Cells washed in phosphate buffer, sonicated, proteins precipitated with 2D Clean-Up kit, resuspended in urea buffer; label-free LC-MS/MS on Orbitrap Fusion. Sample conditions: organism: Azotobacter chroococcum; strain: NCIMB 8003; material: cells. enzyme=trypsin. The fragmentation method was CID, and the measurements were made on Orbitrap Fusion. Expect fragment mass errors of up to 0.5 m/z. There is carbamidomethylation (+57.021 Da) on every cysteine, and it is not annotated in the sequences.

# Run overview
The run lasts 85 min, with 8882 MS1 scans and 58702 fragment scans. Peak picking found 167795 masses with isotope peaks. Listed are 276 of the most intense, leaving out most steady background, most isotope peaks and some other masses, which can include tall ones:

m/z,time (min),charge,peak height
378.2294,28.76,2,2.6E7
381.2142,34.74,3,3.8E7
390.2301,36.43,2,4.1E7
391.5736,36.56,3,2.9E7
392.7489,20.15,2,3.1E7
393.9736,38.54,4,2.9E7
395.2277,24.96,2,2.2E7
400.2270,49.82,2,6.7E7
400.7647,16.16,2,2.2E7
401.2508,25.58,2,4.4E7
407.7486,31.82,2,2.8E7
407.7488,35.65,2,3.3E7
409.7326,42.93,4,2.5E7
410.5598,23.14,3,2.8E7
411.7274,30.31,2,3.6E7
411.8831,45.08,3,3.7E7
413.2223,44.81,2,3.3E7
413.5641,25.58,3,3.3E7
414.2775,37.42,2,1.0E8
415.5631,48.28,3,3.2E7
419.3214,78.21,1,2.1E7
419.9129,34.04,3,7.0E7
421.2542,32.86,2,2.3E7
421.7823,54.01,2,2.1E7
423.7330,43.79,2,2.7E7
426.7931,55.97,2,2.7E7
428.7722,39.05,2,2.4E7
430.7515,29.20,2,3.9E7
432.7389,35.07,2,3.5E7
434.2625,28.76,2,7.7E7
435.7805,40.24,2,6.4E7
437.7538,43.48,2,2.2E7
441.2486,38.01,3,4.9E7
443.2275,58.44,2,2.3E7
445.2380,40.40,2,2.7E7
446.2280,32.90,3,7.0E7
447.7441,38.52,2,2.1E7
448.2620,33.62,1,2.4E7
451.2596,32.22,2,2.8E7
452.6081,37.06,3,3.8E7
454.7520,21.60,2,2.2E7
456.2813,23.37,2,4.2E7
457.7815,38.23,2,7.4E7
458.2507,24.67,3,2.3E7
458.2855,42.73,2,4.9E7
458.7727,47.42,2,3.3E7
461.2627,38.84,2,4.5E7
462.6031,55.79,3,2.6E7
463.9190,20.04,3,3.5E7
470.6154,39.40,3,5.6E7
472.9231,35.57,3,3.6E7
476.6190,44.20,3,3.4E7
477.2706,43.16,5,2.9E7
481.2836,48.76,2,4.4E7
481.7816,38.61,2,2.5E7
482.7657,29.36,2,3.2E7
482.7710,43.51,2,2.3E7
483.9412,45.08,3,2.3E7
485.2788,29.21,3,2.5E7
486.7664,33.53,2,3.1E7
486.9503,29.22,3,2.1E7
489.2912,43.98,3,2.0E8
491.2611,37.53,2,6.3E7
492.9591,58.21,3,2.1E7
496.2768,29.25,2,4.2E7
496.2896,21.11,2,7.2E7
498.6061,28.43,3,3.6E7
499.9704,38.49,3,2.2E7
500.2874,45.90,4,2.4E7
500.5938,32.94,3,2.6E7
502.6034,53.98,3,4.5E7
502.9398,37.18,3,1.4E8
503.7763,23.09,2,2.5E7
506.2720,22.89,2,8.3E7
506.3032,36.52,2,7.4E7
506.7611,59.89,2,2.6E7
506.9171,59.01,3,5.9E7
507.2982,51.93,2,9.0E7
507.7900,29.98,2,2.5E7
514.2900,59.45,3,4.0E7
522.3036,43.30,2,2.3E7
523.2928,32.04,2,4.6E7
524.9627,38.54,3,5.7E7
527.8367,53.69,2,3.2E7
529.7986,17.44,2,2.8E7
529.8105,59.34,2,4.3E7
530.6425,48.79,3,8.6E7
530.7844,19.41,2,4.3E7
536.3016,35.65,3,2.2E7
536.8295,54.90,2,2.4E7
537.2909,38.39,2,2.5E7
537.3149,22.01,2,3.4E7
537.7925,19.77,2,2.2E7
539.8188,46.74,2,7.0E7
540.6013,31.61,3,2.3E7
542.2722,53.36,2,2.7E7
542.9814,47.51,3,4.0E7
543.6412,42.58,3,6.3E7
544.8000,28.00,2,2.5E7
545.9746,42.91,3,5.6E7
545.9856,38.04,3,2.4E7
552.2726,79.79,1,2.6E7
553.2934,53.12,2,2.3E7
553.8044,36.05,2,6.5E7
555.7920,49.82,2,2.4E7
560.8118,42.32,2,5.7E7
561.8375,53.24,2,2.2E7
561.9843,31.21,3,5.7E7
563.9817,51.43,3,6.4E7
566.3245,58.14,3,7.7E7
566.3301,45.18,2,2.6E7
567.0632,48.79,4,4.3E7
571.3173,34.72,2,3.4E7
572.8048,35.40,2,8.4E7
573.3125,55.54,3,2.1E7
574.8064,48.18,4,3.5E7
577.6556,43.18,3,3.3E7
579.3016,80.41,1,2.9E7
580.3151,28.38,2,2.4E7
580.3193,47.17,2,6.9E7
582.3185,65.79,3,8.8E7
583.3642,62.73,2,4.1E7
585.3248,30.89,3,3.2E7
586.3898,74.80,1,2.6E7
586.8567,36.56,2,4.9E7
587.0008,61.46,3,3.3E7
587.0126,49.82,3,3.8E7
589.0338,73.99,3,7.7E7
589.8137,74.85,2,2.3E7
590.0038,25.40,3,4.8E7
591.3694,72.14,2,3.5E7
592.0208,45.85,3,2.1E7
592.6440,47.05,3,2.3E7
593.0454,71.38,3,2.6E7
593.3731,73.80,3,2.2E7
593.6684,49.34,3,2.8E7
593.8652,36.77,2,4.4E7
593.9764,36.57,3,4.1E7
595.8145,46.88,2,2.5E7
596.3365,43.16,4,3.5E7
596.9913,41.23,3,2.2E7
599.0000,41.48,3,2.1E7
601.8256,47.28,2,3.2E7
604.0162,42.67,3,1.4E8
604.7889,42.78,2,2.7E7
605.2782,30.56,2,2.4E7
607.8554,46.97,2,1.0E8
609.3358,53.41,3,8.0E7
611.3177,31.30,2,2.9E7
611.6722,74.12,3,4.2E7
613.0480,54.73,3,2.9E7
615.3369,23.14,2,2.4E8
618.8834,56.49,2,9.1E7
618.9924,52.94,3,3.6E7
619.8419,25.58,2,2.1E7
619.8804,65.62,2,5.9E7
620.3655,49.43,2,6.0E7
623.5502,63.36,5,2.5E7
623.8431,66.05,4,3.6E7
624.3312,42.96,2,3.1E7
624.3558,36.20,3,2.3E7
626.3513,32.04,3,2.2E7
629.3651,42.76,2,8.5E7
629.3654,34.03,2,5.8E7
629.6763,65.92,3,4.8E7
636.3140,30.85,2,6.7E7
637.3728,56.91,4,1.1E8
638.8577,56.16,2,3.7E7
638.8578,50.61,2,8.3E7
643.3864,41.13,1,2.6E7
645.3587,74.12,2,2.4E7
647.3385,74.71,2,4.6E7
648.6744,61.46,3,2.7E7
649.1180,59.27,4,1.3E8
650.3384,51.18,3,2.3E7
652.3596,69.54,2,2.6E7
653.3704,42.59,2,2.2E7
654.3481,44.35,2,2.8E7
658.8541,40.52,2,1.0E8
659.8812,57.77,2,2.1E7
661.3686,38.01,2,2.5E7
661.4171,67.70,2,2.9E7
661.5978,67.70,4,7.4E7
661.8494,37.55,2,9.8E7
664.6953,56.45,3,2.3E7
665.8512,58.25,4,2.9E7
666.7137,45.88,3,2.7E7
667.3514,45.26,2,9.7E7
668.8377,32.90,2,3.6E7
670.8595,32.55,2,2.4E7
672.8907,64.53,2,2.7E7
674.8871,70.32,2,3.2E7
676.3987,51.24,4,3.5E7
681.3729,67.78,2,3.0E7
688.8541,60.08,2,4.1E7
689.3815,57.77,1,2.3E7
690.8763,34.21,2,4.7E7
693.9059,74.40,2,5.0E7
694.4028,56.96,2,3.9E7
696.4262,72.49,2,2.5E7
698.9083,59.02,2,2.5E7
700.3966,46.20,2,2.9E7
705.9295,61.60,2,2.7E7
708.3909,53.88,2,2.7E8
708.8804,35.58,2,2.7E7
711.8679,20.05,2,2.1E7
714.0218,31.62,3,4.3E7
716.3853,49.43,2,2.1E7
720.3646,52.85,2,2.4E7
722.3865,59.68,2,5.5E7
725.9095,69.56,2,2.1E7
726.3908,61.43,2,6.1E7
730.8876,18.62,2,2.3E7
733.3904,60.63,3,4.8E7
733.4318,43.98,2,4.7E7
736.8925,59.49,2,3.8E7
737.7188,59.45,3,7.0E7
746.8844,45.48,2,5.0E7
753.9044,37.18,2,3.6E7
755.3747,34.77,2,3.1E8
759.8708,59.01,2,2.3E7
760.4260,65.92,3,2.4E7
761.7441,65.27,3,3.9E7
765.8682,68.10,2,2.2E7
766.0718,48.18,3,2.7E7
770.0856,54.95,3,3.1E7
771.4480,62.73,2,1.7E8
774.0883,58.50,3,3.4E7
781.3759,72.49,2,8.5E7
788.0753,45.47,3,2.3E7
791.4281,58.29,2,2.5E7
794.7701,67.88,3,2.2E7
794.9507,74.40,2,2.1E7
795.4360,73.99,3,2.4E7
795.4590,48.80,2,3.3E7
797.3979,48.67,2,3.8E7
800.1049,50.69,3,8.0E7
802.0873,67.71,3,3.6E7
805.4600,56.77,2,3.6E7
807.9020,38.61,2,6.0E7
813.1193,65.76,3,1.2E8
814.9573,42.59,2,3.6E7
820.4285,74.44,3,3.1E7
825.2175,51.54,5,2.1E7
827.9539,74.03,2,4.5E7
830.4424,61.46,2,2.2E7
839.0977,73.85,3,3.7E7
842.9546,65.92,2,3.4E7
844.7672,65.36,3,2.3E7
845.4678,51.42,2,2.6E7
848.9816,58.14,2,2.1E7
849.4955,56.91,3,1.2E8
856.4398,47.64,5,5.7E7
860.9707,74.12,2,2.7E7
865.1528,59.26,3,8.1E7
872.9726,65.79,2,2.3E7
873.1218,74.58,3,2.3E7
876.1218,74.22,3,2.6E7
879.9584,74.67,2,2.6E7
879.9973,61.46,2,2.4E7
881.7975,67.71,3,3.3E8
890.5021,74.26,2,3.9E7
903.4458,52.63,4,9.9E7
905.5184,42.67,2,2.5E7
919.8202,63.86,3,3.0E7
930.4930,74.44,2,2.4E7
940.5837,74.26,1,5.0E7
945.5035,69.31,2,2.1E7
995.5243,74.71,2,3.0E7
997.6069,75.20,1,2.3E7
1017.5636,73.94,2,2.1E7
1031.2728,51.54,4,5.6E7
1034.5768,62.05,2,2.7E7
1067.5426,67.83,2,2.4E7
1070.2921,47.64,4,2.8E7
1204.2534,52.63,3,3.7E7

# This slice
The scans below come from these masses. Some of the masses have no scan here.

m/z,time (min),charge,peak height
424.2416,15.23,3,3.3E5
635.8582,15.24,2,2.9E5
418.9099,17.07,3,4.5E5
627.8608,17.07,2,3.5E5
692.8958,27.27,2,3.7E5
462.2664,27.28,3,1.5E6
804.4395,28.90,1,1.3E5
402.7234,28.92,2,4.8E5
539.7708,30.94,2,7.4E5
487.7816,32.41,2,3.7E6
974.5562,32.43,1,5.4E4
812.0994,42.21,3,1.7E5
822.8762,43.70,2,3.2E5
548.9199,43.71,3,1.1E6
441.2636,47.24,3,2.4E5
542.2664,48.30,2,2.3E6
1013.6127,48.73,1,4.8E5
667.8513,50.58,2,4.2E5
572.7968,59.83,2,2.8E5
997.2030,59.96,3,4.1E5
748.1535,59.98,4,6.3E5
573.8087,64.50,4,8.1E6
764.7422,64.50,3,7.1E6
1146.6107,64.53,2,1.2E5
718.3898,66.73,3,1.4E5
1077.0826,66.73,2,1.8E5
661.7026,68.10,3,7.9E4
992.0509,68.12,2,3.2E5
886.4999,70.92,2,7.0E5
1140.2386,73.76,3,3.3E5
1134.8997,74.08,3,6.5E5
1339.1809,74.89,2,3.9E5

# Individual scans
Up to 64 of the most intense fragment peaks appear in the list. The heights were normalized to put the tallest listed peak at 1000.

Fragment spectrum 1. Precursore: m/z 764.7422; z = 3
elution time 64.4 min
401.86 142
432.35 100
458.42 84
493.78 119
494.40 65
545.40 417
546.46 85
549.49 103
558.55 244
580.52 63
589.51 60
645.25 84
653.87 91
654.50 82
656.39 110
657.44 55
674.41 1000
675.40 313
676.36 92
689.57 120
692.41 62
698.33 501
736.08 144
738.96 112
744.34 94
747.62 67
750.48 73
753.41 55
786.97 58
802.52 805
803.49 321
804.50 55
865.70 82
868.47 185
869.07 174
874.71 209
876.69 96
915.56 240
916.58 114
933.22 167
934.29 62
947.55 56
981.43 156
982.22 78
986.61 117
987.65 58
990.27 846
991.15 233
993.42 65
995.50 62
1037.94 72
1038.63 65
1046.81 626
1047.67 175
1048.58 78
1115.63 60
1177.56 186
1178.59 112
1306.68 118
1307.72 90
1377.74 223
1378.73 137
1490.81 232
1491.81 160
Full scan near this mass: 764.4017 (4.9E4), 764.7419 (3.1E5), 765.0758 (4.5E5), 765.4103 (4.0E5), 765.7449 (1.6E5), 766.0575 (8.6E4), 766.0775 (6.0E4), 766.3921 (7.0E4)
Best match: SLINEYRATEEAIKELQER (99%)
Peak identities: 674.41 -> y5, 990.27 -> y16++, 802.52 -> y6, 1046.81 -> y17++, 698.33 -> y17+++, 545.40 -> y4, 803.49 -> y6 isotope, 675.40 -> y5 isotope, 558.55 -> y9++, 915.56 -> y7, 1490.81 -> b13, 1377.74 -> b12, 874.71 -> b15++, 1177.56 -> b10, 868.47 -> y14++, 933.22 -> y15++, 1491.81 -> b13 isotope, 736.08 -> y18+++, 401.86 -> y6++, 1378.73 -> b12 isotope, 689.57 -> b12++, 493.78 -> y8++, 1306.68 -> b11, 986.61 -> y8, 916.58 -> y7 isotope, 1178.59 -> b10 isotope, 656.39 -> y5-H2O, 549.49 -> y9-H2O++, 432.35 -> y3, 653.87 -> b11++, 1307.72 -> b11 isotope, 546.46 -> y4 isotope, 458.42 -> y7++, 865.70 -> b15-H2O++, 580.52 -> b10-H2O++, 589.51 -> b10++, 1115.63 -> y9, 786.97 -> y13++, 987.65 -> y8 isotope, 947.55 -> b8

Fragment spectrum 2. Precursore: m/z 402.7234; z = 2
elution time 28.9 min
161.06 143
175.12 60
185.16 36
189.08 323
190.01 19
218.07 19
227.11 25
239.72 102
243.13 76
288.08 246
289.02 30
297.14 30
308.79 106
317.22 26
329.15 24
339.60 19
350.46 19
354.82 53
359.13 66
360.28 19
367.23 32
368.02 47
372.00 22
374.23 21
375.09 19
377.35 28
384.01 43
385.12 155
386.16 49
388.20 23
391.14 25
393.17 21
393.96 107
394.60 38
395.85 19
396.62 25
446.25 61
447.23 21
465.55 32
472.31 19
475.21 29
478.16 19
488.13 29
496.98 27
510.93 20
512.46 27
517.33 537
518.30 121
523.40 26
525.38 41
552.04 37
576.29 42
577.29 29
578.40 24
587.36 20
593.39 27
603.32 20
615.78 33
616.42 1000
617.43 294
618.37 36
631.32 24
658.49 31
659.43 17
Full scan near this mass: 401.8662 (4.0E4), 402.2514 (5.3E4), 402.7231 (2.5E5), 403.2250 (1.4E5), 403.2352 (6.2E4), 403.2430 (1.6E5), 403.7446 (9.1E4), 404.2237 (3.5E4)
Best match: GMVAEVAK (99%)
Peak identities: 616.42 -> y6, 517.33 -> y5, 189.08 -> b2, 617.43 -> y6 isotope, 288.08 -> b3, 161.06 -> a2, 518.30 -> y5 isotope, 393.96 -> prec-H2O++, 308.79 -> y6++, 359.13 -> b4, 446.25 -> y4, 488.13 -> b5, 317.22 -> y3, 447.23 -> y4 isotope, 587.36 -> b6, 360.28 -> b4 isotope

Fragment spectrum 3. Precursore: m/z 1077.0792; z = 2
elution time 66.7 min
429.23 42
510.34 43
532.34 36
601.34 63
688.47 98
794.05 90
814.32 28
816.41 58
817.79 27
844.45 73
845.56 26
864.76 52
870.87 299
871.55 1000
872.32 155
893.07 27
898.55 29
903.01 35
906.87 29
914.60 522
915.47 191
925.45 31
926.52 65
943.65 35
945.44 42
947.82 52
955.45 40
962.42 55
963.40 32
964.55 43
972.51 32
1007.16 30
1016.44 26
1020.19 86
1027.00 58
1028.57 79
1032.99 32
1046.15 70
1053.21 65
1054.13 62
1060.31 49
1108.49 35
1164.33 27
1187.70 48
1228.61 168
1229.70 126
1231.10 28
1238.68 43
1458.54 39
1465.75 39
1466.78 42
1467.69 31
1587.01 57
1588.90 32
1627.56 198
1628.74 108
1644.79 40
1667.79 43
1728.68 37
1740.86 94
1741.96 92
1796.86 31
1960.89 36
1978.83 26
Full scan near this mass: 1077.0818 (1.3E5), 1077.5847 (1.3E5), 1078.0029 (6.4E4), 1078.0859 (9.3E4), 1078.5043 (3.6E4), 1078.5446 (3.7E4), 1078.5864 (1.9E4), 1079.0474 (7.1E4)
Best match: LVISPGPCTPSEAGVSLEAIR (99%)
Peak identities: 914.60 -> y18++, 870.87 -> y17++, 915.47 -> y9, 1228.61 -> y12, 1229.70 -> y12 isotope, 688.47 -> y6, 1740.86 -> y17, 1741.96 -> y17 isotope, 794.05 -> y15++, 844.45 -> y8, 601.34 -> y5, 1238.68 -> b12, 510.34 -> b5, 1466.78 -> b15 isotope, 1465.75 -> b15, 1960.89 -> b20-H2O, 925.45 -> b9, 898.55 -> y9-NH3, 845.56 -> y8 isotope

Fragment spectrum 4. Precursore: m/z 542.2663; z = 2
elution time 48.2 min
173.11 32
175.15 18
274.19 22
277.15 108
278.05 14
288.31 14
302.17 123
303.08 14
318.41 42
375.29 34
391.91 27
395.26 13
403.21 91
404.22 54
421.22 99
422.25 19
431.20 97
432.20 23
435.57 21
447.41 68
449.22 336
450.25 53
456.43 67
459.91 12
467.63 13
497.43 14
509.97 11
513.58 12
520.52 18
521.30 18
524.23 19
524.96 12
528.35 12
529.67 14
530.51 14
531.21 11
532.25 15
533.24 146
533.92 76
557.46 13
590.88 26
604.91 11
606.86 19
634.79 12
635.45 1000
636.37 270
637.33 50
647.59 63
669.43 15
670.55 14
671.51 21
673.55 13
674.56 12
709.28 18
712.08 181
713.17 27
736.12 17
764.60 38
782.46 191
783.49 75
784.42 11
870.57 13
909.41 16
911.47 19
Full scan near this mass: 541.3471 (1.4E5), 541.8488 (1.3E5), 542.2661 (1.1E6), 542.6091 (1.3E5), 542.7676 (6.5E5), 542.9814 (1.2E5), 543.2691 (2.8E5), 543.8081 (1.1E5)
Best match: GDEFPYTVR (99%)
Peak identities: 635.45 -> y5, 449.22 -> b4, 636.37 -> y5 isotope, 782.46 -> y6, 533.24 -> prec-H2O++, 302.17 -> b3, 421.22 -> a4, 431.20 -> b4-H2O, 783.49 -> y6 isotope, 447.41 -> y7-H2O++, 456.43 -> y7++, 450.25 -> b4 isotope, 318.41 -> y5++, 764.60 -> y6-H2O, 375.29 -> y3, 173.11 -> b2, 391.91 -> y6++

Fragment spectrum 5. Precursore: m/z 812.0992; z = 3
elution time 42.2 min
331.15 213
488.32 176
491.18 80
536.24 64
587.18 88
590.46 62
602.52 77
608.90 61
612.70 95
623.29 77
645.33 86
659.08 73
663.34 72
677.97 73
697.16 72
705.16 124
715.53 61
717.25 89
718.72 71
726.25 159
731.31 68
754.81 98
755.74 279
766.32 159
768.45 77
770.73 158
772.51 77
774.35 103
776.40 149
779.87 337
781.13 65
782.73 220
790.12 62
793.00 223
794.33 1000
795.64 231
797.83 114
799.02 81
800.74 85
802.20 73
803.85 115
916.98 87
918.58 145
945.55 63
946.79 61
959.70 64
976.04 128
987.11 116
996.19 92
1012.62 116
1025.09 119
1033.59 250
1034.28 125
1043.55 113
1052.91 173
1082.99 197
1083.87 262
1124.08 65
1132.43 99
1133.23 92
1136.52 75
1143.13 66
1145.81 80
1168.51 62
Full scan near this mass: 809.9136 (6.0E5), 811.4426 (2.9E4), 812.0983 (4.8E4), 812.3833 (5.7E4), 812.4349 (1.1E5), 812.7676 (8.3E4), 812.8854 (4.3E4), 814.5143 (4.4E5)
Best match: no confident match

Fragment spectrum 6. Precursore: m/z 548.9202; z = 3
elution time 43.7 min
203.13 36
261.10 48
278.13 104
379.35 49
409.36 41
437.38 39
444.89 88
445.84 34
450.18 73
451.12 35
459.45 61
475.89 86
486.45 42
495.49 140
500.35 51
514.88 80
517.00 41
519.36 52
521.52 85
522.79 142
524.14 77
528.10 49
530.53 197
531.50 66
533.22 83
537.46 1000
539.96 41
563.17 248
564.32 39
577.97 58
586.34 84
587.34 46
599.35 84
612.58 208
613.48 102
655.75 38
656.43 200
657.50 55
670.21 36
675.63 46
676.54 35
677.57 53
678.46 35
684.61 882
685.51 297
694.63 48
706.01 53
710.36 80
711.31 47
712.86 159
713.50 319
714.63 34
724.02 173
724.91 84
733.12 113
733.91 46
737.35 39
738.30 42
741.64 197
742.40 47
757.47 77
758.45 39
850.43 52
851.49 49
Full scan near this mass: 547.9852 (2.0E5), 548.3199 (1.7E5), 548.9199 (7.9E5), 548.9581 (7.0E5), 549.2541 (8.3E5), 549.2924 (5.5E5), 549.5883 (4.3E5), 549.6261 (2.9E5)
Best match: YNGSVNHYFLCDR (99%)
Peak identities: 684.61 -> y11++, 563.17 -> y4 or y8++, 612.58 -> y9++, 741.64 -> y12++, 278.13 -> b2, 710.36 -> y5, 450.18 -> y3, 711.31 -> y5 isotope, 437.38 -> y6++

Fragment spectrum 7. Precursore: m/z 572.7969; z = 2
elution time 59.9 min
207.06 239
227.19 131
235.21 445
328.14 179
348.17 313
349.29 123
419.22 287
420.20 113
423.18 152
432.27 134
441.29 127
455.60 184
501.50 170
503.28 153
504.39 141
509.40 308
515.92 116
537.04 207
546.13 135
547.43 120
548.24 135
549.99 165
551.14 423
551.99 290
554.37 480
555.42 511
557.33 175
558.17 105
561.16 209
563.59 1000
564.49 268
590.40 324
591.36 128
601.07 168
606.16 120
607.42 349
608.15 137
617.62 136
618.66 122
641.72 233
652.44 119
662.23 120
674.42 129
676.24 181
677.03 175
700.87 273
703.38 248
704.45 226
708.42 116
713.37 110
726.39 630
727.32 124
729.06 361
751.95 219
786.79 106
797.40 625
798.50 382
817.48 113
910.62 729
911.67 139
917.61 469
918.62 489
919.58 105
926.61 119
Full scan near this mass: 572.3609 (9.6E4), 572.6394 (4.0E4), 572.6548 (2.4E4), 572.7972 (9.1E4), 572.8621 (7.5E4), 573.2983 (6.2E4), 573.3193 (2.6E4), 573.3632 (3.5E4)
Best match: AYLAYMDLGK (95%)
Peak identities: 910.62 -> y8, 726.39 -> y6, 797.40 -> y7, 235.21 -> b2, 798.50 -> y7 isotope, 348.17 -> b3, 419.22 -> b4, 207.06 -> a2, 911.67 -> y8 isotope, 432.27 -> y4, 727.32 -> y6 isotope, 708.42 -> y6-H2O, 420.20 -> b4 isotope, 713.37 -> b6

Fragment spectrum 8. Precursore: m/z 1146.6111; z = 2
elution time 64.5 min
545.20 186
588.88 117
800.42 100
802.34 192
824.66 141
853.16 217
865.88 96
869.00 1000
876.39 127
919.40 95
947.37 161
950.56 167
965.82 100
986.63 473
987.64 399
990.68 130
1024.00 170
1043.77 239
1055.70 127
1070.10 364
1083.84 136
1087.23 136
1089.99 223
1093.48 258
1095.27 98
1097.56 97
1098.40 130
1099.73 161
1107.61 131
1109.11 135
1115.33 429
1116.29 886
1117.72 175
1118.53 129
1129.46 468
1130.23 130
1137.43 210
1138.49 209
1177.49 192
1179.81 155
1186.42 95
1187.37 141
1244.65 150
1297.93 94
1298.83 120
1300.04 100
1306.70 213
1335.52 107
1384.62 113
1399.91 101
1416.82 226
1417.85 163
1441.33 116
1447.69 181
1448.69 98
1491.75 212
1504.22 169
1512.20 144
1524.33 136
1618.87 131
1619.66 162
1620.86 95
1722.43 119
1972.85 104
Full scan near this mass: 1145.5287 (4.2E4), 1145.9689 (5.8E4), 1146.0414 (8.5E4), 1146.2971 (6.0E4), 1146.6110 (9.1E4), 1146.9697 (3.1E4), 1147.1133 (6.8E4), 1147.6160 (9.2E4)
The same neutral mass as scan 1, in a different charge state and at about the same time. Shared peaks include that scan's b8, b10, b11, y4, y6, y8 and y9.
Best match: SLINEYRATEEAIKELQER (90%)
Peak identities: 986.63 -> y8, 1115.33 -> y9, 1416.82 -> y12, 1306.70 -> b11, 1137.43 -> prec-H2O++, 1177.49 -> b10, 802.34 -> y6, 545.20 -> y4, 1417.85 -> y12 isotope, 947.37 -> b8, 1244.65 -> y10, 1618.87 -> b14, 1098.40 -> y9-NH3, 876.39 -> b7, 1097.56 -> y9-H2O, 919.40 -> a8

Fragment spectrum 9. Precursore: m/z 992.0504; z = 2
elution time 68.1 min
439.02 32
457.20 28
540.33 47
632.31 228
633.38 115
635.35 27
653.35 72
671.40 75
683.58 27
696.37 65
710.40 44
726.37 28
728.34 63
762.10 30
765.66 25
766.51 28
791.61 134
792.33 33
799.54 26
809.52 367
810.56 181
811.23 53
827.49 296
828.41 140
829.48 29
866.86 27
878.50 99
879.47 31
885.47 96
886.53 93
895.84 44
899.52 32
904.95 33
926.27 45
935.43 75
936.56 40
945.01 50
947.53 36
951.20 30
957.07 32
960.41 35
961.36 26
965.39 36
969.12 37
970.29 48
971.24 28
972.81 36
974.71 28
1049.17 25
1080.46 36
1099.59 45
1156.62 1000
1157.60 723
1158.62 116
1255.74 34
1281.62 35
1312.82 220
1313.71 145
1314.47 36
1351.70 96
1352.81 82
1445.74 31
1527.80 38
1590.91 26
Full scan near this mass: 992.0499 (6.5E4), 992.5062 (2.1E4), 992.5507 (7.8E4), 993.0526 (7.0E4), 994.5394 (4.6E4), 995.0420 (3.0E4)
Best match: AGSGALTLGVPSSPGVPAAFAR (90%)
Peak identities: 1156.62 -> y12, 1157.60 -> y12 isotope, 809.52 -> b10-H2O, 827.49 -> b10, 632.31 -> y6, 1312.82 -> y14, 810.56 -> b10-H2O isotope, 1313.71 -> y14 isotope, 828.41 -> b10 isotope, 633.38 -> y6 isotope, 1351.70 -> b16, 885.47 -> y9, 1352.81 -> b16 isotope, 671.40 -> b8, 653.35 -> b8-H2O, 728.34 -> b9, 540.33 -> b7-H2O, 710.40 -> b9-H2O, 1255.74 -> y13, 457.20 -> b6, 1590.91 -> b19, 799.54 -> a10

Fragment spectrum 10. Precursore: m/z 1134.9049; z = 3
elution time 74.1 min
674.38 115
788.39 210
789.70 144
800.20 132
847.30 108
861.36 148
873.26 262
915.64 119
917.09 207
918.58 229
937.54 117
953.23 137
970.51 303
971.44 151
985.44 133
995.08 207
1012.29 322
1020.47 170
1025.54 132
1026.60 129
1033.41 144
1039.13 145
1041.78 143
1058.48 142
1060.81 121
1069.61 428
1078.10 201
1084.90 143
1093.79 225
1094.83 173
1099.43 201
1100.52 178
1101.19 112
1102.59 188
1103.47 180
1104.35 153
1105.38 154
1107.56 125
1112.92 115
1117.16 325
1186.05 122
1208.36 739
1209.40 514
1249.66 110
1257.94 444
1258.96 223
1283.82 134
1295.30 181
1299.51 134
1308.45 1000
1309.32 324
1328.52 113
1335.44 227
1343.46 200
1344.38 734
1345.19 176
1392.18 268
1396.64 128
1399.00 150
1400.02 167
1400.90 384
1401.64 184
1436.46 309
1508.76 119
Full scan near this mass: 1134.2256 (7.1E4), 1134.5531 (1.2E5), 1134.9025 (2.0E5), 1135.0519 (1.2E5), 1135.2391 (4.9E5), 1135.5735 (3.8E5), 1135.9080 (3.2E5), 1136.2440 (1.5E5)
Best match: CMQLALATVDTPIDYLNTHGTSTPVGDLAEAK (90%)
Peak identities: 1308.45 -> y25++, 1208.36 -> y23++, 1257.94 -> y24++, 970.51 -> b9-H2O, 788.39 -> b7, 995.08 -> y19++, 971.44 -> b9-H2O isotope, 1396.64 -> b13-H2O, 937.54 -> y18++

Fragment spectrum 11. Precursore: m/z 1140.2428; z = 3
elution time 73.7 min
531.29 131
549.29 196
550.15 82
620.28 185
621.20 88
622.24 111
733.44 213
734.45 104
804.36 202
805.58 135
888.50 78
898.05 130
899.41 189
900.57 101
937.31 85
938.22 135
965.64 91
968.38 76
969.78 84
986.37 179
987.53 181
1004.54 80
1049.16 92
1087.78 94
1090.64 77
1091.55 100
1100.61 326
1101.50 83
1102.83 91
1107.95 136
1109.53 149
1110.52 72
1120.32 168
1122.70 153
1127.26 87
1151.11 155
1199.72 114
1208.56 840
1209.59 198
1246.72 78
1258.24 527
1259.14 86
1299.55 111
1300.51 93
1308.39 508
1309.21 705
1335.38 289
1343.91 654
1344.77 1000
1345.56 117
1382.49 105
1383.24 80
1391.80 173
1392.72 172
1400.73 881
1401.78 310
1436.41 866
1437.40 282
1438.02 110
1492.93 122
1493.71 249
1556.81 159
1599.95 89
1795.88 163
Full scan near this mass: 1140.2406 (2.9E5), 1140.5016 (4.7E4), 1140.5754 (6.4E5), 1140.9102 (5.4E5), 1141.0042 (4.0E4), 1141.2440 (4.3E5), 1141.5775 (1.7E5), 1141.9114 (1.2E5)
Against scan 10, the neutral mass is about 16.01 Da heavier. Recurring here: scan 10's y18++, y23++ and y25++. Shifted by that mass: scan 10's b7 to 804.36.
Best match: CM[Oxidation]QLALATVDTPIDYLNTHGTSTPVGDLAEAK (90%)
Peak identities: 1208.56 -> y23++, 1309.21 -> b24++, 1343.91 -> y26++, 1308.39 -> y25++, 733.44 -> b6, 804.36 -> b7, 549.29 -> b4, 899.41 -> y9, 620.28 -> b5, 987.53 -> b9-NH3, 531.29 -> y5, 1382.49 -> y14, 734.45 -> b6 isotope, 900.57 -> y9 isotope, 1087.78 -> b19++ or y11, 621.20 -> b5 isotope, 937.31 -> y18++, 550.15 -> b4 isotope, 1004.54 -> b9, 888.50 -> b8-NH3, 968.38 -> b17++

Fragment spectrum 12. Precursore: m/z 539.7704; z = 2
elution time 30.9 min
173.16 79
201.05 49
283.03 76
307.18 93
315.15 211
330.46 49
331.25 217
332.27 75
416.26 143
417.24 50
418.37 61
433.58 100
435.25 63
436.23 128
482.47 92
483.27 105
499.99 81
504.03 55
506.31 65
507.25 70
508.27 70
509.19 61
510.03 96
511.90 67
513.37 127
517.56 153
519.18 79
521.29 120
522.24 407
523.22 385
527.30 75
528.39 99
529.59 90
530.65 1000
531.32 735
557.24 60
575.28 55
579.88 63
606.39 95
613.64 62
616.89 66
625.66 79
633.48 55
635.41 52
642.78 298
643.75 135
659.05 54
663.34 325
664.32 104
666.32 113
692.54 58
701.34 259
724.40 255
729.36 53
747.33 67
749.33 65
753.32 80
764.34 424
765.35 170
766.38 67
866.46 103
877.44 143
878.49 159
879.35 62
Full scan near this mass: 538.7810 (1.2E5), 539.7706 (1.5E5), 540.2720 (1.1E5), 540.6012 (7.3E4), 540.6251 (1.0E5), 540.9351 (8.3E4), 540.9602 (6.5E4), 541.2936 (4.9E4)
Best match: NSLTGAVECK (99%)
Peak identities: 530.65 -> prec-H2O++, 764.34 -> y7, 663.34 -> y6, 315.15 -> b3, 765.35 -> y7 isotope, 416.26 -> b4, 877.44 -> y8, 436.23 -> y3, 664.32 -> y6 isotope, 606.39 -> y5, 307.18 -> y2, 527.30 -> b6-NH3, 747.33 -> y7-NH3, 417.24 -> b4 isotope

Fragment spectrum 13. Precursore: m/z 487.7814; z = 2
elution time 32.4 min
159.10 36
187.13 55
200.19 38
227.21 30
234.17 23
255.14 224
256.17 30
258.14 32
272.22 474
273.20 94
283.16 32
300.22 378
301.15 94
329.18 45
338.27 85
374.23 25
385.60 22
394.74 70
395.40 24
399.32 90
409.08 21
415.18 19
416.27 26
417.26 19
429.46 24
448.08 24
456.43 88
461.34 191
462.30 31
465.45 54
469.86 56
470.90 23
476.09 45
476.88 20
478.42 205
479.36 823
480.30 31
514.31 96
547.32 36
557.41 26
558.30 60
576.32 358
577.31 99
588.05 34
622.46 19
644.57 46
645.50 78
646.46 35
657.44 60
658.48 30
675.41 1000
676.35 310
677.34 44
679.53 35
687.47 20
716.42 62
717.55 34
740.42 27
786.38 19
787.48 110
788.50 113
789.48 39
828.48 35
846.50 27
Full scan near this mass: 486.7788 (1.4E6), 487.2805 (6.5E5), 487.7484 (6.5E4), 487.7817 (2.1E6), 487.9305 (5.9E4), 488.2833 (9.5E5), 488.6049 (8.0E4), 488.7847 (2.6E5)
Best match: WLVDSARK (99%)
Peak identities: 675.41 -> y6, 272.22 -> a2, 300.22 -> b2, 576.32 -> y5, 676.35 -> y6 isotope, 461.34 -> y4, 788.50 -> y7, 577.31 -> y5 isotope, 514.31 -> b4, 399.32 -> b3, 338.27 -> y6++, 394.74 -> y7++, 657.44 -> y6-H2O, 558.30 -> y5-H2O, 789.48 -> y7 isotope, 828.48 -> b7, 462.30 -> y4 isotope, 374.23 -> y3

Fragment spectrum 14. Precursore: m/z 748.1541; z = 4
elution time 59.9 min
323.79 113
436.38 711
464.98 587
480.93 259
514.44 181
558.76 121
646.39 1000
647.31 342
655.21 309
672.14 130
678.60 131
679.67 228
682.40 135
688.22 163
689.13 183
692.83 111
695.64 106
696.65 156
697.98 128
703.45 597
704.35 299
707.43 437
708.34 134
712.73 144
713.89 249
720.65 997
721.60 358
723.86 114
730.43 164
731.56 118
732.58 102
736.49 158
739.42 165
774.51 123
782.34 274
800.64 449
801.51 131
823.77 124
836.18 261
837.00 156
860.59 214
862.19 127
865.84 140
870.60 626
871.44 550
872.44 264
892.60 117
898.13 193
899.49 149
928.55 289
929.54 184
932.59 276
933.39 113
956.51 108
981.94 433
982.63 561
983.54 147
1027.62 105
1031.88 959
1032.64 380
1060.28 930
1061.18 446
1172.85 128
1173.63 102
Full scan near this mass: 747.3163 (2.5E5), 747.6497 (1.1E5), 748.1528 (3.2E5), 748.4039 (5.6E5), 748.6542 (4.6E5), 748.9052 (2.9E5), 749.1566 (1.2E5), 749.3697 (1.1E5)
Best match: GRFIYYVGPVDPVRDEVVGPAGPTTATR (90%)
Peak identities: 646.39 -> y6, 1031.88 -> b18++, 1060.28 -> b19++, 436.38 -> y9++, 703.45 -> y7, 464.98 -> y10++, 707.43 -> b19+++, 981.94 -> b17++, 647.31 -> y6 isotope, 655.21 -> b17+++, 704.35 -> y7 isotope, 928.55 -> y10, 932.59 -> b16++, 929.54 -> y10 isotope, 514.44 -> y11++, 899.49 -> b7, 1172.85 -> b22++, 862.19 -> y17++, 774.51 -> y8, 323.79 -> y6++, 956.51 -> b8, 1027.62 -> y11

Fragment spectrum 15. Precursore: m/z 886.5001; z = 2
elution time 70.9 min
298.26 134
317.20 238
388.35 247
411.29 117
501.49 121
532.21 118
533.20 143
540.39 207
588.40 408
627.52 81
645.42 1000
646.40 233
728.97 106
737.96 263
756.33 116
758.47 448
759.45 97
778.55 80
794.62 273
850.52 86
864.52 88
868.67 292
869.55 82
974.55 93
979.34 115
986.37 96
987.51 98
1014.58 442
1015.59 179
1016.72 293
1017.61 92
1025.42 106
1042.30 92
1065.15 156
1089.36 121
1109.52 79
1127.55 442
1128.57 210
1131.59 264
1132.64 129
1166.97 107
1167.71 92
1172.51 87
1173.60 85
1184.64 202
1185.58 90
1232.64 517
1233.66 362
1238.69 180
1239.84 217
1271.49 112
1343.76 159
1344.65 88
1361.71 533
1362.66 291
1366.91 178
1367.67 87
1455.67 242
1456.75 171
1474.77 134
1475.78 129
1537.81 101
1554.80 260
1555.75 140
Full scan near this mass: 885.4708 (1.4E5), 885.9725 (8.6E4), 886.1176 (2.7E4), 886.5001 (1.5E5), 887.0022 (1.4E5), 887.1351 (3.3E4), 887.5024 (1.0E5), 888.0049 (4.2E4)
Best match: ALLIETDEELGSLAVAK (50%); AILIETDEELGSLAVAK (50%)
The sequence fits with Ile and with Leu.
Peak identities for the first candidate: 645.42 -> y7, 1361.71 -> y13, 1232.64 -> y12, 758.47 -> y8, 1014.58 -> b9, 1127.55 -> b10, 588.40 -> y6, 1233.66 -> y12 isotope, 1016.72 -> y10, 1362.66 -> y13 isotope, 794.62 -> y15++, 1131.59 -> y11, 737.96 -> y14++, 1554.80 -> b15, 388.35 -> y4, 1455.67 -> b14, 317.20 -> y3, 646.40 -> y7 isotope, 1128.57 -> b10 isotope, 540.39 -> b5, 1184.64 -> b11, 1015.59 -> b9 isotope, 1555.75 -> b15 isotope, 298.26 -> b3, 1474.77 -> y14, 1132.64 -> y11 isotope, 1475.78 -> y14 isotope, 501.49 -> y5, 411.29 -> b4, 756.33 -> b7, 759.45 -> y8 isotope, 1017.61 -> y10 isotope, 1185.58 -> b11 isotope, 1109.52 -> b10-H2O

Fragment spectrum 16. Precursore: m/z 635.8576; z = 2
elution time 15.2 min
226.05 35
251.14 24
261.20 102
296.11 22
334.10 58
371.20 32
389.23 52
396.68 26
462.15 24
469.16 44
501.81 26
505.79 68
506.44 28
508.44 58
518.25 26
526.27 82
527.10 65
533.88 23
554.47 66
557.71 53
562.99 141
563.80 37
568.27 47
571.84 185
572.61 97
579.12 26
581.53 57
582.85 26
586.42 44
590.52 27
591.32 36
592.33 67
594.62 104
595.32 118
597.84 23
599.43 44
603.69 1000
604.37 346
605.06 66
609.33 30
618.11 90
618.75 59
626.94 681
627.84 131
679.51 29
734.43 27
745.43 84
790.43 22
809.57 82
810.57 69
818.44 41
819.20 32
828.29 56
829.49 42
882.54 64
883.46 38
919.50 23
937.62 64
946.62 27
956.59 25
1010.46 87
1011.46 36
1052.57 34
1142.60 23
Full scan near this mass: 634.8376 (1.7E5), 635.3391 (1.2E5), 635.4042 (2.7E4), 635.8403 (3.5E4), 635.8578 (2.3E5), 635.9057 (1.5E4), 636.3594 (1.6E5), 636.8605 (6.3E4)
Best match: M[Oxidation]ADKGIIHKNK (99%)
Peak identities: 626.94 -> prec-H2O++, 604.37 -> a6, 261.20 -> y2, 1010.46 -> b9, 745.43 -> b7, 526.27 -> y4, 809.57 -> y7, 882.54 -> b8, 937.62 -> y8, 334.10 -> b3, 389.23 -> y3, 883.46 -> b8 isotope, 1011.46 -> b9 isotope, 1052.57 -> y9, 371.20 -> y3-H2O, 462.15 -> b4

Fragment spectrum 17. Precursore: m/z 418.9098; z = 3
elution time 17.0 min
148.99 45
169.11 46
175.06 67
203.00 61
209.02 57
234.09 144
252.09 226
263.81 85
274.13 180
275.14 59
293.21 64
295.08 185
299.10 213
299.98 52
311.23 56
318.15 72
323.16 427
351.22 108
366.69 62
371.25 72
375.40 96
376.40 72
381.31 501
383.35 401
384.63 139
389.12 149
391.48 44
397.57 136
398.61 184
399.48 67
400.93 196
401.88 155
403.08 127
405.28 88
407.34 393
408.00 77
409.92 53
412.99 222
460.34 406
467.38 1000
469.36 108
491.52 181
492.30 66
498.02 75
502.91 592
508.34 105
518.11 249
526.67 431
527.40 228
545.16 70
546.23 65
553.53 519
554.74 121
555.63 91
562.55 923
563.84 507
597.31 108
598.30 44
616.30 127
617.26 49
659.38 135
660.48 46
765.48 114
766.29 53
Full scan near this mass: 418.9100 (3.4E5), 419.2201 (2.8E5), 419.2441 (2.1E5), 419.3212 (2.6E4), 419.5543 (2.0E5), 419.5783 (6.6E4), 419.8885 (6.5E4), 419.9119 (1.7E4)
Best match: MADKGIIHKNK (99%)
Peak identities: 562.55 -> y10++, 526.67 -> y9++, 252.09 -> b5++, 412.99 -> prec-H2O+++, 389.12 -> y3, 616.30 -> b6, 469.36 -> y8++, 375.40 -> y10+++, 405.28 -> y7++, 263.81 -> y4++, 318.15 -> b3, 175.06 -> a2, 203.00 -> b2, 617.26 -> b6 isotope

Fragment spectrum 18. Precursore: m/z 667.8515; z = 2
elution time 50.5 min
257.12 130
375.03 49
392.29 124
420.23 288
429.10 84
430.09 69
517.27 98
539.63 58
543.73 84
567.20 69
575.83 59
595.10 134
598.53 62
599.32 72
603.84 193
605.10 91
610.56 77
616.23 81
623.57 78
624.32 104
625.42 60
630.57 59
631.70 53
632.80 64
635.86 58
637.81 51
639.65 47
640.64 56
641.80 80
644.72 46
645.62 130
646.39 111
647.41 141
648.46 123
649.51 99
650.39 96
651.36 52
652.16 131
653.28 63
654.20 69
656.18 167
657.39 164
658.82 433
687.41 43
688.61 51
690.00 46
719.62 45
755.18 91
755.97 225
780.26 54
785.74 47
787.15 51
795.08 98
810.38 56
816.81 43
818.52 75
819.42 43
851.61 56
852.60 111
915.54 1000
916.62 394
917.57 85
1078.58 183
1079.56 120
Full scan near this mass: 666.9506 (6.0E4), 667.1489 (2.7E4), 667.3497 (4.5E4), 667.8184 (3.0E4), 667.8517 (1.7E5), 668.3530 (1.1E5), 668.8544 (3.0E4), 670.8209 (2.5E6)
Best match: GAQYPVAMEGALK (99%)
Peak identities: 915.54 -> y9, 658.82 -> prec-H2O++, 916.62 -> y9 isotope, 420.23 -> b4, 603.84 -> y11++, 1078.58 -> y10, 257.12 -> b3, 392.29 -> a4, 1079.56 -> y10 isotope, 517.27 -> b5 or y5, 616.23 -> b6, 599.32 -> b6-NH3, 687.41 -> b7

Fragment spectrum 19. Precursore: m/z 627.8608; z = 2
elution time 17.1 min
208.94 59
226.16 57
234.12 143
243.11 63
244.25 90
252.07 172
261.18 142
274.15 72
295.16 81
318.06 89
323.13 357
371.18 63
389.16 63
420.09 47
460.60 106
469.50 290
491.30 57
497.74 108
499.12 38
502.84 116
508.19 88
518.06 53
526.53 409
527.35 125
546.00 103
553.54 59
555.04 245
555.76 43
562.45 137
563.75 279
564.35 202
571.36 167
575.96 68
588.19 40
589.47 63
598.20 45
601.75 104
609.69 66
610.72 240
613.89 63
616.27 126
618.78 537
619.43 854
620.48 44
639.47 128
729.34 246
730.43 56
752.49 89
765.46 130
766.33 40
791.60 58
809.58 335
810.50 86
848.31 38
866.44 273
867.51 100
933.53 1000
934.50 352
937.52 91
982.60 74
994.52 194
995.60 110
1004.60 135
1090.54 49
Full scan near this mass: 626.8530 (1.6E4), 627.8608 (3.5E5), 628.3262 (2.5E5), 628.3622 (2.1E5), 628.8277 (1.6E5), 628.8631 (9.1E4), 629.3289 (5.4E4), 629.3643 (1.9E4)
The same neutral mass as scan 17, in a different charge state and at about the same time. Shared peaks include scan 17's b3, b6, y3, y8++ and y10++.
Best match: MADKGIIHKNK (99%)
Peak identities: 618.78 -> prec-H2O++, 526.53 -> y4, 809.58 -> y7, 469.50 -> y8++, 866.44 -> b8, 729.34 -> b7, 555.04 -> b10++, 994.52 -> b9, 261.18 -> y2, 562.45 -> y10++, 639.47 -> y5, 616.27 -> b6, 527.35 -> y4 isotope, 995.60 -> b9 isotope, 867.51 -> b8 isotope, 937.52 -> y8, 752.49 -> y6, 318.06 -> b3, 508.19 -> y4-H2O, 810.50 -> y7 isotope, 243.11 -> y2-H2O, 371.18 -> y3-H2O, 389.16 -> y3, 730.43 -> b7 isotope, 1090.54 -> b10-H2O, 598.20 -> b6-H2O, 848.31 -> b8-H2O

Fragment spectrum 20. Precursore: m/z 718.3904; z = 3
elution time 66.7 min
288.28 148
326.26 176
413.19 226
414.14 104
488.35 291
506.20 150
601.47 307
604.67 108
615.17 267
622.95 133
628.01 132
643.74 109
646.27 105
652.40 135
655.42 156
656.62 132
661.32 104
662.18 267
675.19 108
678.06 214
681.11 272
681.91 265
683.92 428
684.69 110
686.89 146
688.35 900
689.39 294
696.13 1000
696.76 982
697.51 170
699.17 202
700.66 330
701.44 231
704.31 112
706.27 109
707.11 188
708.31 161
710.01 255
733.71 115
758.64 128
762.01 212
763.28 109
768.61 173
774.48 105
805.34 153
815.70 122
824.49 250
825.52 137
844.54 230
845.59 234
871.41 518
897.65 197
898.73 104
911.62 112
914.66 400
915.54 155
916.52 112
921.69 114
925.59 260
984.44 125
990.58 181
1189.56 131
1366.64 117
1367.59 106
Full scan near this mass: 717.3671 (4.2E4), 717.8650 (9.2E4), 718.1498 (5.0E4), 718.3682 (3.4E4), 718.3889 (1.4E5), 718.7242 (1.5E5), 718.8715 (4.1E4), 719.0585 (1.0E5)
Same neutral mass as scan 3, in a different charge state and at about the same time. Shared peaks include scan 3's b9, y5, y6, y8 and y18++.
Best match: LVISPGPCTPSEAGVSLEAIR (99%)
Peak identities: 688.35 -> y6, 871.41 -> y17++, 683.92 -> b14++, 914.66 -> y18++, 601.47 -> y5, 689.39 -> y6 isotope, 488.35 -> y4, 615.17 -> y12++, 925.59 -> b9, 824.49 -> b8, 844.54 -> y8, 413.19 -> b4, 326.26 -> b3, 655.42 -> b13++, 288.28 -> y2, 825.52 -> b8 isotope, 1366.64 -> b14, 733.71 -> b15++, 1367.59 -> b14 isotope

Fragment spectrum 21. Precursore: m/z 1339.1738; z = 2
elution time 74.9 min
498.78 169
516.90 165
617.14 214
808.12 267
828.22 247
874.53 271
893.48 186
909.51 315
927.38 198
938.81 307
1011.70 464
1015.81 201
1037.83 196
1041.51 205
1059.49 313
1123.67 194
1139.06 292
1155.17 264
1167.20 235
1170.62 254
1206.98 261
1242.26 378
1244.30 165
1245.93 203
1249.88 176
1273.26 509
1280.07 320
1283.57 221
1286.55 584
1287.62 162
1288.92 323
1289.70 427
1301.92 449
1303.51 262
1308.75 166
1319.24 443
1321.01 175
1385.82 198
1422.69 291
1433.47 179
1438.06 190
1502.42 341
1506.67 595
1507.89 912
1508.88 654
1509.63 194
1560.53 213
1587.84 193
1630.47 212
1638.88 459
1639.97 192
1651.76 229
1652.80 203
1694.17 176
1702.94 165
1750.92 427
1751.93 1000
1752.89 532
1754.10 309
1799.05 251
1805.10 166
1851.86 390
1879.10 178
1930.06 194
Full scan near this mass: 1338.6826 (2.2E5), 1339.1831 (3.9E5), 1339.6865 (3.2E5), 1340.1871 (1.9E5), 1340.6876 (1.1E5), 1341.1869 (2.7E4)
Best match: TGN[Deamidated]QDTPLVLMGYYNPIYAYGVAR (25%); TGNQDTPLVLMGYYN[Deamidated]PIYAYGVAR (10%); TGNQ[Deamidated]DTPLVLMGYYNPIYAYGVAR (10%)
The site of the modification is ambiguous.
Peak identities for the first candidate: 1506.67 -> y13, 1286.55 -> y11, 1750.92 -> y15, 1288.92 -> y23++, 909.51 -> b9-H2O, 828.22 -> b8, 1651.76 -> b15-NH3, 1652.80 -> b15-NH3 isotope, 927.38 -> b9, 1123.67 -> y10, 516.90 -> b5, 1287.62 -> y11 isotope

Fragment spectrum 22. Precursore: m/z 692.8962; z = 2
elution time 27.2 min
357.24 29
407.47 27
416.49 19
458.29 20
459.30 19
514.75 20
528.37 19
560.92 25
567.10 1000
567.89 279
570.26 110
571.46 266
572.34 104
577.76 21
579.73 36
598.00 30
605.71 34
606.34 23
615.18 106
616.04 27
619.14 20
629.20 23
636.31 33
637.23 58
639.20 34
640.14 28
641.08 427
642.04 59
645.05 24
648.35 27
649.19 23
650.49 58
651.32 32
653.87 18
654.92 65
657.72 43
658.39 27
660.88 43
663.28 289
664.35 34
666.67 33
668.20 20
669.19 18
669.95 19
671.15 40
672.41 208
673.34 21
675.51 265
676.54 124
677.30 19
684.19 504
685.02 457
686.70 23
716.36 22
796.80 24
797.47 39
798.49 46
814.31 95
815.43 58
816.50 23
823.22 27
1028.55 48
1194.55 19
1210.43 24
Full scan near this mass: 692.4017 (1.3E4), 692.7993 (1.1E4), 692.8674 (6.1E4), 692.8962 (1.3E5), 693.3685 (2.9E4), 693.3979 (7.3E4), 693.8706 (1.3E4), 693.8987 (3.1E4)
Best match: RAEGREDIAIVR (99%)
Peak identities: 684.19 -> prec-H2O++, 571.46 -> y5, 570.26 -> b5, 615.18 -> y11++, 572.34 -> y5 isotope, 814.31 -> b7, 1028.55 -> y9, 798.49 -> y7-NH3, 357.24 -> b3, 458.29 -> y4

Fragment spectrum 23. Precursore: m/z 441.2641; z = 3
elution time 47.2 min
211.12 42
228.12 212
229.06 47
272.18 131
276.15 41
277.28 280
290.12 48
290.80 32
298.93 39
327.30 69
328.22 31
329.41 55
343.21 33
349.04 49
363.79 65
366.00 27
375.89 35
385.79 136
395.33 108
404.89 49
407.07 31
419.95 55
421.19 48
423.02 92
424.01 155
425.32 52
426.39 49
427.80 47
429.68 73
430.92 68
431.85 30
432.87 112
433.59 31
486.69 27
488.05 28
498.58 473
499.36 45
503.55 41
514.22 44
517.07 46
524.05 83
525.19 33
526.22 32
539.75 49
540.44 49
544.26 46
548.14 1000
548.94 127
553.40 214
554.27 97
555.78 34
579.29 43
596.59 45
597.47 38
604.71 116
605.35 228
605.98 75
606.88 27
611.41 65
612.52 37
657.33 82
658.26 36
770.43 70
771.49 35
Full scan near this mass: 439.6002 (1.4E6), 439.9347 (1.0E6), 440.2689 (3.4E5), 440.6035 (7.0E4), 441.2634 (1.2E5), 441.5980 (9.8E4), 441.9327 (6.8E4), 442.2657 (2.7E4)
Best match: LNVLRPDIEPR (35%); LNVLRPDLEPR (35%)
The sequence fits with Ile and with Leu.
Peak identities for the first candidate: 548.14 -> y9++, 498.58 -> y8++, 228.12 -> b2, 272.18 -> y2, 604.71 -> y10++, 432.87 -> y7-H2O++, 327.30 -> b3, 514.22 -> y4

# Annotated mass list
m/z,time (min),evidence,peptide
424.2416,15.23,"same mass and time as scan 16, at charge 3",M[Oxidation]ADKGIIHKNK
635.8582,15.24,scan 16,M[Oxidation]ADKGIIHKNK
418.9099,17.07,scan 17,MADKGIIHKNK
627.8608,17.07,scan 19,MADKGIIHKNK
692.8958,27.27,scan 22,RAEGREDIAIVR
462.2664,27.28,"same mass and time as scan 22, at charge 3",RAEGREDIAIVR
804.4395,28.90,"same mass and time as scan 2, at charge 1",GMVAEVAK
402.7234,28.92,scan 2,GMVAEVAK
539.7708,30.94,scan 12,NSLTGAVECK
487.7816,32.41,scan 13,WLVDSARK
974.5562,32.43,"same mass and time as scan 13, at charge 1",WLVDSARK
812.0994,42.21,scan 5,unknown
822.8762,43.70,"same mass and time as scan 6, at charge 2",YNGSVNHYFLCDR
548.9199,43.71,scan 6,YNGSVNHYFLCDR
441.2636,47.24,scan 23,LNVLRPDIEPR (only a guess)
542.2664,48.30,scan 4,GDEFPYTVR
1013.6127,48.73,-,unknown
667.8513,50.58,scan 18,GAQYPVAMEGALK
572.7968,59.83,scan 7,AYLAYMDLGK
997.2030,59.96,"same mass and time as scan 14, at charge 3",GRFIYYVGPVDPVRDEVVGPAGPTTATR
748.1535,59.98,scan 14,GRFIYYVGPVDPVRDEVVGPAGPTTATR
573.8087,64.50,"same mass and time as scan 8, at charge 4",SLINEYRATEEAIKELQER
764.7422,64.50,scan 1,SLINEYRATEEAIKELQER
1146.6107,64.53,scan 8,SLINEYRATEEAIKELQER
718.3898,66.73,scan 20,LVISPGPCTPSEAGVSLEAIR
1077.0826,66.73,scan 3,LVISPGPCTPSEAGVSLEAIR
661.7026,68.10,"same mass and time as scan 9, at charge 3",AGSGALTLGVPSSPGVPAAFAR
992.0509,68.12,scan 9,AGSGALTLGVPSSPGVPAAFAR
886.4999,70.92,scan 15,ALLIETDEELGSLAVAK (I or L uncertain)
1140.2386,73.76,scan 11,CM[Oxidation]QLALATVDTPIDYLNTHGTSTPVGDLAEAK
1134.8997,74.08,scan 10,CMQLALATVDTPIDYLNTHGTSTPVGDLAEAK
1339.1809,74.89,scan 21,TGN[Deamidated]QDTPLVLMGYYNPIYAYGVAR (only a guess)